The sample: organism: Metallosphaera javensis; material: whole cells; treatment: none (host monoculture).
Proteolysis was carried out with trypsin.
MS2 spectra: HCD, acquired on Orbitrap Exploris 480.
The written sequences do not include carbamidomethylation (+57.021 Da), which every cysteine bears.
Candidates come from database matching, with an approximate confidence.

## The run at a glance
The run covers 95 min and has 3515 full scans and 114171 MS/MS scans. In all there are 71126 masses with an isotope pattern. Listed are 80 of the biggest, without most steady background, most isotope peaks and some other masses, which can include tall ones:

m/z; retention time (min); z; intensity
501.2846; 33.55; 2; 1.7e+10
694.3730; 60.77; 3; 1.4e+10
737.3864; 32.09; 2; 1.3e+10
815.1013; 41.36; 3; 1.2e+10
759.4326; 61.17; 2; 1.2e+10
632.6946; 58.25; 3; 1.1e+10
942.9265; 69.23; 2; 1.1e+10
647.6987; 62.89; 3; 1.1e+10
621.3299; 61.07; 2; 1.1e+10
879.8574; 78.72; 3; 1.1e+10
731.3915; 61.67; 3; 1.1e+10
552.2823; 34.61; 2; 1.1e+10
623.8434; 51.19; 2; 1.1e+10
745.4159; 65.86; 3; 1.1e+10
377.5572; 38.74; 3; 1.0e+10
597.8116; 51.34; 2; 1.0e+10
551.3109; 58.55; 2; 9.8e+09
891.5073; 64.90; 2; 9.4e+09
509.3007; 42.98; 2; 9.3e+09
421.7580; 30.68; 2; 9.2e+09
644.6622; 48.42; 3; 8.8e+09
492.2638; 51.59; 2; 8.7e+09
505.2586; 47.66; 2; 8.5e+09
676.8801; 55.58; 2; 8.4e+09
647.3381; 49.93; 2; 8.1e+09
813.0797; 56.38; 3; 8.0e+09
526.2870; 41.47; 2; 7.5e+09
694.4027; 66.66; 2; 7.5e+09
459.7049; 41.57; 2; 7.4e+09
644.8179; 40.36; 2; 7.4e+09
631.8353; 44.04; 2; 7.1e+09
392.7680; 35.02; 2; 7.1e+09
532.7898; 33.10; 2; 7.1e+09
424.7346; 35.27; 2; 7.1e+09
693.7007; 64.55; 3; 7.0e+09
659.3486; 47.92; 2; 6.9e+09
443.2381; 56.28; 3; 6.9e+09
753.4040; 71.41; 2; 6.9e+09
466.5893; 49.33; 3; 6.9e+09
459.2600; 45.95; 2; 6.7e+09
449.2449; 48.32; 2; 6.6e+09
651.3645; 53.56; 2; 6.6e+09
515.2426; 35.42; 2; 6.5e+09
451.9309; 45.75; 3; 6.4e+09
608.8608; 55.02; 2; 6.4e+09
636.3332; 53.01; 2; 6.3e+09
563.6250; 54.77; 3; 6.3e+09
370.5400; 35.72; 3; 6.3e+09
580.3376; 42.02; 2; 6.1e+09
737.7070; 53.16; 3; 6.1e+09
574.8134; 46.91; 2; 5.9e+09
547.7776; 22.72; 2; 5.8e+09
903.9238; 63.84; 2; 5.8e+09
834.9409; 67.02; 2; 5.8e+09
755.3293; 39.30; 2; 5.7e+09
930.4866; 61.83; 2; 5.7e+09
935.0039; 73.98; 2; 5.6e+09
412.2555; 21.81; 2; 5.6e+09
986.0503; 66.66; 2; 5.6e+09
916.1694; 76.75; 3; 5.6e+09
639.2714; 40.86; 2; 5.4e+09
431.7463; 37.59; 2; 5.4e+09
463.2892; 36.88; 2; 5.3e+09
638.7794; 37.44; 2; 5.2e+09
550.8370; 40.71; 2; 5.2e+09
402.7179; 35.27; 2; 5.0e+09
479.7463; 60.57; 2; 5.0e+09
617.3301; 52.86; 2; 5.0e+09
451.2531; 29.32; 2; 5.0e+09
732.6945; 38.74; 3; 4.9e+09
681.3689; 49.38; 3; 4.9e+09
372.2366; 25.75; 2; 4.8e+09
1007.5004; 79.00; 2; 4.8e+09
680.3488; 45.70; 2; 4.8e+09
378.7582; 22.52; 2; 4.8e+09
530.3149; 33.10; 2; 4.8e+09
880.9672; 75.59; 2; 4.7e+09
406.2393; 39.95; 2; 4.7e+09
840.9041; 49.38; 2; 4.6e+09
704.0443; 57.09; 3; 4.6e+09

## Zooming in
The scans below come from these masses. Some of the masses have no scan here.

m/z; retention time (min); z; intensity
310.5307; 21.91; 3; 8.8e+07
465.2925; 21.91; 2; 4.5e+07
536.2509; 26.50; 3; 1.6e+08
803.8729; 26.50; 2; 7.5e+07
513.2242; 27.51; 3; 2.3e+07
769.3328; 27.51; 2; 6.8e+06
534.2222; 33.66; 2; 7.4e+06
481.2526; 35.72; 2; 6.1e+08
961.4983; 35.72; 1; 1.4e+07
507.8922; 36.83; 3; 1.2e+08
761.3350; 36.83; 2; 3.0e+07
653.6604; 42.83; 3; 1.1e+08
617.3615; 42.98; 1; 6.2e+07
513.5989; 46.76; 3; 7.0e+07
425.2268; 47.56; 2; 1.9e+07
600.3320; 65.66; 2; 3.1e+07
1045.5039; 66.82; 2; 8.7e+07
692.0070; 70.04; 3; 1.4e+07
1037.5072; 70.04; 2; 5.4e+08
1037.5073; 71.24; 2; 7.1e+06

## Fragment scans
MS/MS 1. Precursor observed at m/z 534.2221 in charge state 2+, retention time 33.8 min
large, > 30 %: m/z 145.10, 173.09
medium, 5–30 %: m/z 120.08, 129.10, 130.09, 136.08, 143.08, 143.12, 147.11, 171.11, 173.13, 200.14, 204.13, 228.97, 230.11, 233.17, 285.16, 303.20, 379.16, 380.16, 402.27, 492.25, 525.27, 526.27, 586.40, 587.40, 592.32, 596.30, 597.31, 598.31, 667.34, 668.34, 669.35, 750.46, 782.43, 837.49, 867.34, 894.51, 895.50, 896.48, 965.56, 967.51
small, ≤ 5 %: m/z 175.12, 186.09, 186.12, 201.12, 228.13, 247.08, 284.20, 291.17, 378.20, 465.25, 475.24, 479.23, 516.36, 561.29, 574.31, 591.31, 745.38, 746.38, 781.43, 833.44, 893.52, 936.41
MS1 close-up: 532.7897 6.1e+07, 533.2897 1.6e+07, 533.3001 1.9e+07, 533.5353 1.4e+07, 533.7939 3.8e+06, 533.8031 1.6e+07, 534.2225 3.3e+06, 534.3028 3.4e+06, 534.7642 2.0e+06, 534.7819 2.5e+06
Assignment: MDEMDDALK, probability 90%
Labelled peaks:
y1-H2O: 129.10
y1-NH3: 130.09
y1: 147.11
b2: 247.08
y5: 561.29
y8: 936.41
Another precursor seems to contribute: TAGSYAIVVGK/2 at m/z 533.30, with b2 173.09, y2 204.13, b3 230.11, y3 303.20, y4 402.27, y6 586.40

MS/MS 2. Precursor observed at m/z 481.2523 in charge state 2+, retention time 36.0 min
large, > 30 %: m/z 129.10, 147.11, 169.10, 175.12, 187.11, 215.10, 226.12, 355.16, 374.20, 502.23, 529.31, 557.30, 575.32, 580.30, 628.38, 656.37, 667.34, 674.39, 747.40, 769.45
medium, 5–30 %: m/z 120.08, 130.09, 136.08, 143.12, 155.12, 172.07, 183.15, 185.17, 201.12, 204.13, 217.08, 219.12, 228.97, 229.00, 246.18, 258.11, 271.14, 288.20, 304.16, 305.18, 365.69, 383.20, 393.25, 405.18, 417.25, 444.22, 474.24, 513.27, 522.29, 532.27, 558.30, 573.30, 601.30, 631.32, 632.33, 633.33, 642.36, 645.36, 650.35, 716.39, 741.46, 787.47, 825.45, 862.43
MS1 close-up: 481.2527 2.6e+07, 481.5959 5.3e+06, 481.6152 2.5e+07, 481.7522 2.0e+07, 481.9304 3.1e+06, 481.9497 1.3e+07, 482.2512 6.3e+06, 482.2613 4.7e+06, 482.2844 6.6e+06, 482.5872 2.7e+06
Assignment: VDPQEFVK, probability 99%
Labelled peaks:
imm. F: 120.08
y1-H2O: 129.10
y1-NH3: 130.09
y1: 147.11
a2: 187.11
b2: 215.10
y2: 246.18
internal PQE: 355.16
y6-NH3++: 365.69
y6++: 374.20
y3: 393.25
internal QEF: 405.18
y4: 522.29
internal PQEFV: 601.30
y5-NH3: 633.33
y5: 650.35
y6: 747.40
y7: 862.43

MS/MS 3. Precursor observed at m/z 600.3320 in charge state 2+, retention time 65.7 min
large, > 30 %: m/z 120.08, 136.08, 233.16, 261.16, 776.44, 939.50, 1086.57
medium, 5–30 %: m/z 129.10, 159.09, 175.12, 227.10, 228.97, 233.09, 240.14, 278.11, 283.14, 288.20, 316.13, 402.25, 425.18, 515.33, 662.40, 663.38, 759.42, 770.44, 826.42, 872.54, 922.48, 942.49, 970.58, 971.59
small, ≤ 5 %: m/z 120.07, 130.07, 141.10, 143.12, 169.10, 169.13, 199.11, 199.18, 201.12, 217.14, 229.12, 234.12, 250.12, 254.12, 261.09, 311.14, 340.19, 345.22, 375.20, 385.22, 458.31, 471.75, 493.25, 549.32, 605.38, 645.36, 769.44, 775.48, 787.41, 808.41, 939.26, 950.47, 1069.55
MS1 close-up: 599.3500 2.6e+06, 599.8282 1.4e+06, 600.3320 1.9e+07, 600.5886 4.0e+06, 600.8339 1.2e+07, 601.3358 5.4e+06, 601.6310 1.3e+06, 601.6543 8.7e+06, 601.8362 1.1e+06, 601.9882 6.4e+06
Assignment: IFYNFLNRI, probability 99%
Labelled peaks:
imm. F: 120.08
imm. Y: 136.08
a2: 233.16
internal YN-CO: 250.12
b2: 261.16
internal YN: 278.11
internal FY-CO: 283.14
y2: 288.20
internal FY: 311.14
internal NFL: 375.20
y3-NH3: 385.22
y3: 402.25
internal FYN: 425.18
y4: 515.33
y5: 662.40
y6-NH3: 759.42
y6: 776.44
y7-NH3: 922.48
y7: 939.50
y8-NH3: 1069.55
y8: 1086.57

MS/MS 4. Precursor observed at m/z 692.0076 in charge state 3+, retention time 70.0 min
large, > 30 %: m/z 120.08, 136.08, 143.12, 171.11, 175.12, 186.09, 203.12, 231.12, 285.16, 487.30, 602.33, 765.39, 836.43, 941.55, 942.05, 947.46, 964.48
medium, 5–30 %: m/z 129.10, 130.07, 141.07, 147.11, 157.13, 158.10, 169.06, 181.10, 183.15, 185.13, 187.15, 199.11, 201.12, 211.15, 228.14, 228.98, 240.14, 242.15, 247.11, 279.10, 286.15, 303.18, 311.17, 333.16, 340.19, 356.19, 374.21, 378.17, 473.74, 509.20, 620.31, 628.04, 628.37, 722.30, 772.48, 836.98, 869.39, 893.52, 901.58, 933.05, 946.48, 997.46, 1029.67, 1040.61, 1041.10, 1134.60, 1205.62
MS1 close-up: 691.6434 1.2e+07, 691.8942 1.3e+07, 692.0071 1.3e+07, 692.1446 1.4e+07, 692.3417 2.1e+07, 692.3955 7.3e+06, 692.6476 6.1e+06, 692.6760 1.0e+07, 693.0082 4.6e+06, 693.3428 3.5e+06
Assignment: MVYDVGGFAGIQAYDLAQR, probability 99%
Labelled peaks:
imm. F: 120.08
imm. Y: 136.08
internal GI-CO: 143.12
internal LA-CO: 157.13
internal GI: 171.11
y1: 175.12
internal LA: 185.13
a2: 203.12
b2: 231.12
internal IQ: 242.15
internal YD: 279.10
y2-NH3: 286.15
y2: 303.18
internal GGFA: 333.16
y3: 374.21
internal VYD: 378.17
y8-H2O++: 473.74
y4: 487.30
y5: 602.33
y6: 765.39
y7: 836.43
b8: 869.39
y8-H2O: 946.48
y8-NH3: 947.46
y8: 964.48
y10: 1134.60

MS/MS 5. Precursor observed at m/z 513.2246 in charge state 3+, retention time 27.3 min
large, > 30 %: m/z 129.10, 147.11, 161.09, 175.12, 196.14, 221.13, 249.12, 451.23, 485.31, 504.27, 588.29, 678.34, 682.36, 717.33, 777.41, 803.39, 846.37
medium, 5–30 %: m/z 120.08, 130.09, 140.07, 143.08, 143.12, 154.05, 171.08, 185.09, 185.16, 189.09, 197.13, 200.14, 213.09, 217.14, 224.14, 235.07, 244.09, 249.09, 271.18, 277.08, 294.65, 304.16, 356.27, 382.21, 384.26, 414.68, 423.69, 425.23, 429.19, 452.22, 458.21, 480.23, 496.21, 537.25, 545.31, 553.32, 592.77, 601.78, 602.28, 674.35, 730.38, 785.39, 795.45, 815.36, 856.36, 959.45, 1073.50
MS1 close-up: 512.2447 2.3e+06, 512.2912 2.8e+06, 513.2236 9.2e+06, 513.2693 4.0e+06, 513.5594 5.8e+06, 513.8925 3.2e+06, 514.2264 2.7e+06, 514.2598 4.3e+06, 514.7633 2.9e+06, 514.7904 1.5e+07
Assignment: TSM[+15.9949]ENIEEHFER, probability 99%
Labelled peaks:
imm. F: 120.08
a2: 161.09
b2-H2O: 171.08
y1: 175.12
b2: 189.09
y4++: 294.65
y2: 304.16
y6-H2O++: 414.68
y6++: 423.69
y3: 451.23
y7++: 480.23
y8++: 537.25
y4: 588.29
y9-H2O++: 592.77
y9++: 601.78
y9++ 13C: 602.28
y5: 717.33
y6: 846.37
y7: 959.45
y8: 1073.50

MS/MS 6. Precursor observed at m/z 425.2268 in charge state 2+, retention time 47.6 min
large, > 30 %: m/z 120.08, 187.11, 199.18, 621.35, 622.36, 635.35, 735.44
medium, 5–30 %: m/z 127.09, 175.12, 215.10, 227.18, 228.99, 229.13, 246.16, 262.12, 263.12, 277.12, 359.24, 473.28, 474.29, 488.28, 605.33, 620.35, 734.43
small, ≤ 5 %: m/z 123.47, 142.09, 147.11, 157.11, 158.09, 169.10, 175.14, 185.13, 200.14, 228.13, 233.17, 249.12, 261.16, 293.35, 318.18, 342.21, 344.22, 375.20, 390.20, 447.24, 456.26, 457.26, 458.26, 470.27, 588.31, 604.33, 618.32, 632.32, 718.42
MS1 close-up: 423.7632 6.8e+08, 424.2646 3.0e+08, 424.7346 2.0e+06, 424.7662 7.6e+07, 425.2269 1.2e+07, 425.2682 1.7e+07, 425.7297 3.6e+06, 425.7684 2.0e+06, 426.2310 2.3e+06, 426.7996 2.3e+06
Assignment: DVFELAR, probability 85%
Labelled peaks:
imm. F: 120.08
y1-H2O: 157.11
y1-NH3: 158.09
y1: 175.12
a2: 187.11
b2: 215.10
y2-NH3: 229.13
y2: 246.16
y5++: 318.18
y3-NH3: 342.21
y3: 359.24
internal FEL: 390.20
y4-H2O: 470.27
y4: 488.28
y5-NH3: 618.32
y5: 635.35

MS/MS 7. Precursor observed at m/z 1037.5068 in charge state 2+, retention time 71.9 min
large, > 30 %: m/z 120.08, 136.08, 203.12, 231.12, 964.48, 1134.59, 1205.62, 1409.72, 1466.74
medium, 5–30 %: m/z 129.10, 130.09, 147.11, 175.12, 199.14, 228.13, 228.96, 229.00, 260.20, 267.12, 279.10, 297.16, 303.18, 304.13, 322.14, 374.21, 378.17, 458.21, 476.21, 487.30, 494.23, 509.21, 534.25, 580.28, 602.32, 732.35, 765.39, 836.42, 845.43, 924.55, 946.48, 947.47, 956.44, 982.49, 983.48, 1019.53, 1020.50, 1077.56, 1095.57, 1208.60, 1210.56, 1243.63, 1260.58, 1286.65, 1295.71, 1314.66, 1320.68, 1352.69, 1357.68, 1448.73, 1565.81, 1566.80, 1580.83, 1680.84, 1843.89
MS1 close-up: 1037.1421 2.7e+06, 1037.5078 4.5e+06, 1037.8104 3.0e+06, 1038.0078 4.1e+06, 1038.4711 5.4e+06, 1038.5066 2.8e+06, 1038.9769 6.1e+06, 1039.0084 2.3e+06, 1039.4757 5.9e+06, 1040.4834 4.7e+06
The same neutral mass as scan 4, in a different charge state, but 2 min later. The peaks in common include that scan's y2, y3, y4, y5, y6, y7, y8 and y10.
Assignment: MVYDVGGFAGIQAYDLAQR, probability 99%
Labelled peaks:
imm. F: 120.08
imm. Y: 136.08
y1: 175.12
a2: 203.12
b2: 231.12
internal YD: 279.10
y2: 303.18
y3: 374.21
internal VYD: 378.17
y4: 487.30
b4: 509.21
y5: 602.32
y6: 765.39
y7: 836.42
y8-H2O: 946.48
y8-NH3: 947.47
y8: 964.48
y9: 1077.56
y10: 1134.59
y11: 1205.62
y12: 1352.69
y13: 1409.72
y14-H2O: 1448.73
y14: 1466.74
y15: 1565.81
y16: 1680.84
y17: 1843.89

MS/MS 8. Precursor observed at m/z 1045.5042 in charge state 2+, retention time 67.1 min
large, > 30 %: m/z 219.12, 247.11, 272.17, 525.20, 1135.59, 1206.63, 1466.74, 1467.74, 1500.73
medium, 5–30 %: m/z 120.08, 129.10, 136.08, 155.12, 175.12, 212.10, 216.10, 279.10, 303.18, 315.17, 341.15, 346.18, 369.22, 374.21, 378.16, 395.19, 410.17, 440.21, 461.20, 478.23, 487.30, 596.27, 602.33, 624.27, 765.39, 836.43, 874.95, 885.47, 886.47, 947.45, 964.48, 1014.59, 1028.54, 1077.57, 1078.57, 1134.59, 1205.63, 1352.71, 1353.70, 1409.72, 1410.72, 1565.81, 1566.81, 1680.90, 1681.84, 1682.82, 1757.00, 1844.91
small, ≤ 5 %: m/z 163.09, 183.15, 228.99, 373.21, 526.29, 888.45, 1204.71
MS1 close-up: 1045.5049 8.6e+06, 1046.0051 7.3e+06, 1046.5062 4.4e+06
Relative to scan 4, the neutral mass is about 15.99 Da heavier. Shared peaks include scan 4's y2, y3, y4, y5, y6, y7, y8 and y10. Shifted by that mass: scan 4's b2 to 247.11.
Assignment: M[+15.9949]VYDVGGFAGIQAYDLAQR, probability 99%
Labelled peaks:
imm. F: 120.08
imm. Y: 136.08
y1: 175.12
a2: 219.12
b2: 247.11
internal YD: 279.10
y2: 303.18
b3-CH4SO: 346.18
y3: 374.21
b3: 410.17
b4-CH4SO: 461.20
y4: 487.30
b4: 525.20
a5: 596.27
y5: 602.33
b5: 624.27
y6: 765.39
y7: 836.43
y8-NH3: 947.45
y8: 964.48
y9: 1077.57
y10: 1134.59
y10 13C: 1135.59
y11: 1205.63
y11 13C: 1206.63
y12: 1352.71
y13: 1409.72
y14: 1466.74
y15: 1565.81

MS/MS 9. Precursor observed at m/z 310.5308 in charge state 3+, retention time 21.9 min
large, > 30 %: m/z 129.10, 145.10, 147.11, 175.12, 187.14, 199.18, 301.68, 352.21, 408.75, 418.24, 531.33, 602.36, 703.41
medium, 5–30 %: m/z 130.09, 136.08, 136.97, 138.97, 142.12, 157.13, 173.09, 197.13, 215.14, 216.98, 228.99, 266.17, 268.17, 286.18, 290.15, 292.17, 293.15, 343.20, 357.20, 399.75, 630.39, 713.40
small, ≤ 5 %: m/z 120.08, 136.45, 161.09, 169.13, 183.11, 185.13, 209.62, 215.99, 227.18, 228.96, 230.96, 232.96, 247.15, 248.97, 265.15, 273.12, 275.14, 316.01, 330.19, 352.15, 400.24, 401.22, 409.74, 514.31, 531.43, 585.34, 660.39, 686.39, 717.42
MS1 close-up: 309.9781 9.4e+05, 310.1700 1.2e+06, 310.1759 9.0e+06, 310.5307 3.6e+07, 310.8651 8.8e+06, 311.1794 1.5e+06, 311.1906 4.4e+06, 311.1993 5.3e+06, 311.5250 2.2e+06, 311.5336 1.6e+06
Assignment: IITAIKDR, probability 99%
Labelled peaks:
internal TA-CO: 145.10
internal AI-CO: 157.13
internal TA: 173.09
y1: 175.12
internal AI: 185.13
internal IT-CO: 187.14
internal IT-H2O: 197.13
a2: 199.18
y3++: 209.62
internal IT: 215.14
b2: 227.18
y4++: 266.17
internal ITA-H2O: 268.17
y2-NH3: 273.12
internal ITA: 286.18
y2: 290.15
y5++: 301.68
y6-H2O++: 343.20
y6++: 352.21
y7-H2O++: 399.75
y3-NH3: 401.22
y7++: 408.75
y3: 418.24
y4: 531.33
y5-NH3: 585.34
y5: 602.36
y6-NH3: 686.39
y6: 703.41

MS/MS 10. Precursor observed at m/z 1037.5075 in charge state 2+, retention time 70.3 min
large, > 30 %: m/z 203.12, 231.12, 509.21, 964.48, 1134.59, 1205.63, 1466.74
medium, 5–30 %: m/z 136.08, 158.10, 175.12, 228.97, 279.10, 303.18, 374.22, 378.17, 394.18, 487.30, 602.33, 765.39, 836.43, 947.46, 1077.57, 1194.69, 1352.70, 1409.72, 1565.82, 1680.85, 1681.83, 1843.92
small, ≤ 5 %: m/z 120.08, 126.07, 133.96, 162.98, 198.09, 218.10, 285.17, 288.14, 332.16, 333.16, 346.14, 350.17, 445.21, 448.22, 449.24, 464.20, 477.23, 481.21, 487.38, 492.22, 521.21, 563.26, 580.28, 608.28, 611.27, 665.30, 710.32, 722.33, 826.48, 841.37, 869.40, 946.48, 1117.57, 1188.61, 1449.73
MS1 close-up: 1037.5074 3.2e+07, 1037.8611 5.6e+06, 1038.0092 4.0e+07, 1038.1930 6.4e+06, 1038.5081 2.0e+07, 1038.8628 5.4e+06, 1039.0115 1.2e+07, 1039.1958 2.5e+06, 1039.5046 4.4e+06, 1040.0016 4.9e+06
Same neutral mass as scan 4, in a different charge state and at about the same time. Shared peaks include scan 4's y2, y3, y4, y5, y6, y7, y8 and y10.
Assignment: MVYDVGGFAGIQAYDLAQR, probability 99%
Labelled peaks:
imm. F: 120.08
imm. Y: 136.08
y1: 175.12
a2: 203.12
b2: 231.12
internal YD: 279.10
y2-H2O: 285.17
y2: 303.18
internal GGFA: 333.16
y3: 374.22
internal VYD: 378.17
b3: 394.18
internal VYDV: 477.23
a4: 481.21
y4: 487.30
b4: 509.21
a5: 580.28
y5: 602.33
b5: 608.28
b6: 665.30
b7: 722.33
y6: 765.39
y7: 836.43
b8: 869.40
y8-H2O: 946.48
y8-NH3: 947.46
y8: 964.48
y9: 1077.57
y10-NH3: 1117.57
y10: 1134.59
y11-NH3: 1188.61
y11: 1205.63
y12: 1352.70
y13: 1409.72
y14-NH3: 1449.73
y14: 1466.74
y15: 1565.82
y16: 1680.85
y17: 1843.92

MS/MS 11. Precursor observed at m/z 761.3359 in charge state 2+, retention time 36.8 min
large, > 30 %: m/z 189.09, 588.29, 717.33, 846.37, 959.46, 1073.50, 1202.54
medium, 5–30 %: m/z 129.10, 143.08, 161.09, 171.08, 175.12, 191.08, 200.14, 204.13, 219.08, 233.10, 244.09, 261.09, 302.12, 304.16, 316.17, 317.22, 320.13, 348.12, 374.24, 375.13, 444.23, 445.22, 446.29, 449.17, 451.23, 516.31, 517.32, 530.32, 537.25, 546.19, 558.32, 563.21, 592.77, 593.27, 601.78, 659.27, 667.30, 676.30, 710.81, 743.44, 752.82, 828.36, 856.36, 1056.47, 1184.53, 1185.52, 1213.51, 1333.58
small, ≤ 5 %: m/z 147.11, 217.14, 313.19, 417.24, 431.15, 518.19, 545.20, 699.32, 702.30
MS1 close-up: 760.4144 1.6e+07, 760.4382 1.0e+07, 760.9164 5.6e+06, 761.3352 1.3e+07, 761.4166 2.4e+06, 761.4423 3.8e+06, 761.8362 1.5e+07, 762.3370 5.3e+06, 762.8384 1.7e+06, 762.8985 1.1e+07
Compared with scan 5, the neutral mass is about 15.99 Da lighter. The peaks in common include scan 5's y3, y4, y5, y6, y7, y8, y8++ and y9++.
Assignment: TSMENIEEHFER, probability 99%
Labelled peaks:
a2: 161.09
b2-H2O: 171.08
y1: 175.12
b2: 189.09
internal SM-CO: 191.08
internal SM: 219.08
internal ME-CO: 233.10
internal EN: 244.09
internal ME: 261.09
b3-H2O: 302.12
y2: 304.16
b3: 320.13
internal SME: 348.12
internal MEN: 375.13
b4: 449.17
y3: 451.23
y8++: 537.25
b5-H2O: 545.20
b5-NH3: 546.19
b5: 563.21
y4: 588.29
y9-H2O++: 592.77
y9-H2O++ 13C: 593.27
y9++: 601.78
b6-NH3: 659.27
y10++: 667.30
b6: 676.30
y5-H2O: 699.32
y11-NH3++: 702.30
y11++: 710.81
y5: 717.33
precursor-NH3++: 752.82
y6-H2O: 828.36
y6: 846.37
y7: 959.46
y8-NH3: 1056.47
y8: 1073.50
y9-H2O: 1184.53
y9-NH3: 1185.52
y9: 1202.54
y10: 1333.58

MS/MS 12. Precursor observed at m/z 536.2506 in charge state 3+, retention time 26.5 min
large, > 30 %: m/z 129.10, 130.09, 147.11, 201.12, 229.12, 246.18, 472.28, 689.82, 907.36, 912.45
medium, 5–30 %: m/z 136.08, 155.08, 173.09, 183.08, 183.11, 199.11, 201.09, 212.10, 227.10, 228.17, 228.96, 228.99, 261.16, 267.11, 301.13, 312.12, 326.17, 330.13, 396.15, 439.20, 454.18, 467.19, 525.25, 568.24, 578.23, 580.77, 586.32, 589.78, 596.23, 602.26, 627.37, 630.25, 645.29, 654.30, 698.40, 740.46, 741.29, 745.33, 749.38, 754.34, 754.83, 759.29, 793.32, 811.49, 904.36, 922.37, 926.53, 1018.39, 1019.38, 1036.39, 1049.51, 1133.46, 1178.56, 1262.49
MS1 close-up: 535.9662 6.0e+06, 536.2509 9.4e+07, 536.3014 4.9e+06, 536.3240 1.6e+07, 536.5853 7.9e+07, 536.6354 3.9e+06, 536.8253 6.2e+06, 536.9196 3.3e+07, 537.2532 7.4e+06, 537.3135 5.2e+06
Assignment: VEAEEHYYNPEVK, probability 99%
Labelled peaks:
y1-H2O: 129.10
y1-NH3: 130.09
imm. Y: 136.08
y1: 147.11
internal EA-CO: 173.09
internal EA-H2O: 183.08
internal PE-CO: 199.11
internal EA: 201.09
a2: 201.12
internal NP: 212.10
internal PE: 227.10
y2-H2O: 228.17
b2: 229.12
y2: 246.18
internal EH: 267.11
internal HY: 301.13
internal EAE-H2O: 312.12
internal PEV: 326.17
internal EAE: 330.13
internal AEEH: 467.19
y4: 472.28
y8++: 525.25
b9++: 568.24
y9-H2O++: 580.77
y5: 586.32
y9++: 589.78
y10-H2O++: 645.29
y10++: 654.30
y11++: 689.82
y12-H2O++: 745.33
y6: 749.38
y12++: 754.34
y7: 912.45
y8: 1049.51
y9: 1178.56

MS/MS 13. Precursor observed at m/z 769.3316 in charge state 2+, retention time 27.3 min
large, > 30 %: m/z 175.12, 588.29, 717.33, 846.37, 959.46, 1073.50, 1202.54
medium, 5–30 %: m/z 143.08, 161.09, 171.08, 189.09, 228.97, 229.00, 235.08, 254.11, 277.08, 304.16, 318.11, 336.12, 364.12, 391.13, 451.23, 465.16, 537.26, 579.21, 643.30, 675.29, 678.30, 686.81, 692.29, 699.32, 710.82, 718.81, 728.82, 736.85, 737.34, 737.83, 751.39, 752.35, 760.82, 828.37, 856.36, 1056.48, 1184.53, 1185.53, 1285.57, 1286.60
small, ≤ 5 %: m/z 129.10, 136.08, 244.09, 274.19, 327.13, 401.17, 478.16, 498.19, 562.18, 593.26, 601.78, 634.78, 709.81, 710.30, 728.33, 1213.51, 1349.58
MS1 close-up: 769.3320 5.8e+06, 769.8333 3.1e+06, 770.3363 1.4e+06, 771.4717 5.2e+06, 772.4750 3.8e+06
The same neutral mass as scan 5, at another charge and at about the same time. The peaks in common include that scan's y3, y4, y5, y6, y7, y8, y8++ and y9++.
Assignment: TSM[+15.9949]ENIEEHFER, probability 99%
Labelled peaks:
a2: 161.09
b2-H2O: 171.08
y1: 175.12
b2: 189.09
internal SM[+15.9949]: 235.08
internal EN: 244.09
internal M[+15.9949]E: 277.08
y2: 304.16
b3-H2O: 318.11
b3: 336.12
internal SM[+15.9949]E: 364.12
internal M[+15.9949]EN: 391.13
b4-CH4SO: 401.17
y3: 451.23
b4: 465.16
internal SM[+15.9949]EN: 478.16
y8++: 537.26
b5-NH3: 562.18
b5: 579.21
y4: 588.29
y9-NH3++: 593.26
y9++: 601.78
y10-CH4SO++: 643.30
y10++: 675.29
y11-CH4SO++: 686.81
b6: 692.29
y5-H2O: 699.32
y11-H2O++: 709.81
y11-H2O++ 13C: 710.30
y5: 717.33
y11++: 718.81
precursor-NH3++: 760.82
y6-H2O: 828.37
y6: 846.37
y7: 959.46
y8-NH3: 1056.48
y8: 1073.50
y9-H2O: 1184.53
y9-NH3: 1185.53
y9: 1202.54
y10: 1349.58

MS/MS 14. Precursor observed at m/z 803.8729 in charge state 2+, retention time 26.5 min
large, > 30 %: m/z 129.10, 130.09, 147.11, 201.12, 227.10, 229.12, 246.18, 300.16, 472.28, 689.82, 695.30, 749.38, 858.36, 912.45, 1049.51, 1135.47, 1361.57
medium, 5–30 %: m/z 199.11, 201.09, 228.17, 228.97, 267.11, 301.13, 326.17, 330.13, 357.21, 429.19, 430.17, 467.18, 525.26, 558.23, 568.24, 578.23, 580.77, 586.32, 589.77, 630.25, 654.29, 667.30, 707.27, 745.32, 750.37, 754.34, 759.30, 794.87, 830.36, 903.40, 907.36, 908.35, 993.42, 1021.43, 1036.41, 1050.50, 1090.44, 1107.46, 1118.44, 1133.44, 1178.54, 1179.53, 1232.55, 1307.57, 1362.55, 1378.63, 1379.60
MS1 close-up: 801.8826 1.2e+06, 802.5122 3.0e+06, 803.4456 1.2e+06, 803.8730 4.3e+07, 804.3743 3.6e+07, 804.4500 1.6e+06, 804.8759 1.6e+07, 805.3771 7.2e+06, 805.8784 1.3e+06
Same neutral mass as scan 12, in a different charge state and at about the same time. Recurring here: scan 12's y7, y8, y8++, y9, y9++, y10++, y11++ and y12++.
Assignment: VEAEEHYYNPEVK, probability 99%
Labelled peaks:
y1-H2O: 129.10
y1-NH3: 130.09
y1: 147.11
internal PE-CO: 199.11
internal EA: 201.09
a2: 201.12
internal PE: 227.10
y2-H2O: 228.17
b2: 229.12
y2: 246.18
internal EH: 267.11
b3: 300.16
internal HY: 301.13
internal PEV: 326.17
internal EAE: 330.13
y3-H2O: 357.21
b4: 429.19
y4: 472.28
y8++: 525.26
b5: 558.23
b9++: 568.24
internal HYYN: 578.23
y9-H2O++: 580.77
y5: 586.32
y9++: 589.77
y10++: 654.29
y11++: 689.82
b6: 695.30
y6: 749.38
y12++: 754.34
precursor-H2O++: 794.87
b7: 858.36
y7: 912.45
b8: 1021.43
y8: 1049.51
b9-NH3: 1118.44
b9: 1135.47
y9: 1178.54
b11: 1361.57
y11: 1378.63

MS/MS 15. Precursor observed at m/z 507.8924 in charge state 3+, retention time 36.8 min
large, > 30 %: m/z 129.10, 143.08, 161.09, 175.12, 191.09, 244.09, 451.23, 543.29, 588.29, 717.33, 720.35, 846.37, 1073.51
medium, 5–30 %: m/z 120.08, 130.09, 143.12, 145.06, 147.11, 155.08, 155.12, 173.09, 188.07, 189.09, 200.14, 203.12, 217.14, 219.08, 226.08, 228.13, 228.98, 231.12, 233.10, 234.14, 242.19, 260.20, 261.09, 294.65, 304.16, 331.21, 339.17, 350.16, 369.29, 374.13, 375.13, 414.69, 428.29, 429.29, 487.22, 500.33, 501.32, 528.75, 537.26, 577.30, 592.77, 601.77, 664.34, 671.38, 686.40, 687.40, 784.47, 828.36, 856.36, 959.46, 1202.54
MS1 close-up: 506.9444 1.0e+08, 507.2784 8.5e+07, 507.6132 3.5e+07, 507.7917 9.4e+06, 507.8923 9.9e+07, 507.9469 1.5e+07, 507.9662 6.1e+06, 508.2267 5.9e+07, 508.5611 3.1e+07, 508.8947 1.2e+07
The same neutral mass as scan 11, in a different charge state and at about the same time. The peaks in common include scan 11's y4, y5, y6, y7, y8, y8++, y9 and y9++.
Assignment: TSMENIEEHFER, probability 99%
Labelled peaks:
imm. F: 120.08
a2: 161.09
y1: 175.12
b2: 189.09
internal SM-CO: 191.09
internal NI-CO: 200.14
internal SM: 219.08
internal EN-H2O: 226.08
internal NI: 228.13
internal ME-CO: 233.10
internal EN: 244.09
internal ME: 261.09
y4++: 294.65
y2: 304.16
y5-H2O++: 350.16
internal MEN: 375.13
y6-H2O++: 414.69
y3: 451.23
y8++: 537.26
y4: 588.29
y9-H2O++: 592.77
y9++: 601.77
y5: 717.33
y6-H2O: 828.36
y6: 846.37
y7: 959.46
y8: 1073.51
y9: 1202.54

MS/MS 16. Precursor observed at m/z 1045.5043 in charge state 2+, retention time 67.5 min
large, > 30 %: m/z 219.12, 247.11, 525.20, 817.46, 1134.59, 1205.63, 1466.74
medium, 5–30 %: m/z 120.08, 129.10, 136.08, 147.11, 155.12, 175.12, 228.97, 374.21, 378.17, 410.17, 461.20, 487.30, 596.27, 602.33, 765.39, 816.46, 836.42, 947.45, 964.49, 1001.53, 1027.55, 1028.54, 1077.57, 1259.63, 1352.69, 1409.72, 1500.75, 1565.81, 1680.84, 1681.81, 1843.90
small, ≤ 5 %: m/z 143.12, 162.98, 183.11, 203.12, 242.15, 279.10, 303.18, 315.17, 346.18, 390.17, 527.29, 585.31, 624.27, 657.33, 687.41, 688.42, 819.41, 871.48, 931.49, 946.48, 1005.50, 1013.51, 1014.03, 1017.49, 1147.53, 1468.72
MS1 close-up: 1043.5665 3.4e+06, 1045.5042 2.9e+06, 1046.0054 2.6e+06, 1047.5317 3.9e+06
Same precursor as scan 8 and at about the same time. Recurring here: scan 8's y8, y9, y10, y11, y12, y13, y14 and y15.
Assignment: M[+15.9949]VYDVGGFAGIQAYDLAQR, probability 99%
Labelled peaks:
imm. F: 120.08
imm. Y: 136.08
y1: 175.12
b2-CH4SO: 183.11
a2: 219.12
internal IQ: 242.15
b2: 247.11
internal YD: 279.10
y2: 303.18
b3-CH4SO: 346.18
y3: 374.21
internal VYD: 378.17
b3: 410.17
b4-CH4SO: 461.20
y4: 487.30
b4: 525.20
a5: 596.27
y5: 602.33
b5: 624.27
y6: 765.39
y7: 836.42
y8-H2O: 946.48
y8-NH3: 947.45
y8: 964.49
precursor-CH4SO++: 1013.51
y9: 1077.57
y10: 1134.59
y11: 1205.63
y12: 1352.69
y13: 1409.72
y14: 1466.74
y15: 1565.81
y16: 1680.84
y17: 1843.90

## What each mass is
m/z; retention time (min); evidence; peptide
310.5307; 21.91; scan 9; IITAIKDR
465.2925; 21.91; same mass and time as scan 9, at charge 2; IITAIKDR
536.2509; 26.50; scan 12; VEAEEHYYNPEVK
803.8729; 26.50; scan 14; VEAEEHYYNPEVK
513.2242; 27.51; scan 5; TSM[+15.9949]ENIEEHFER
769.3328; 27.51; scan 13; TSM[+15.9949]ENIEEHFER
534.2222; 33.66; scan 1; MDEMDDALK
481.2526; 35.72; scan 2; VDPQEFVK
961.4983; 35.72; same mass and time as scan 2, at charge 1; VDPQEFVK
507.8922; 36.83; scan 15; TSMENIEEHFER
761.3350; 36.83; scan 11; TSMENIEEHFER
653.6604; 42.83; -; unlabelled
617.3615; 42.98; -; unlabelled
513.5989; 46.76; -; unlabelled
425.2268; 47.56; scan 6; DVFELAR
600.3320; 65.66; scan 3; IFYNFLNRI
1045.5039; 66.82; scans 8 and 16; M[+15.9949]VYDVGGFAGIQAYDLAQR
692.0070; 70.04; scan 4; MVYDVGGFAGIQAYDLAQR
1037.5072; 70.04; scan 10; MVYDVGGFAGIQAYDLAQR
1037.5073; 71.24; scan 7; MVYDVGGFAGIQAYDLAQR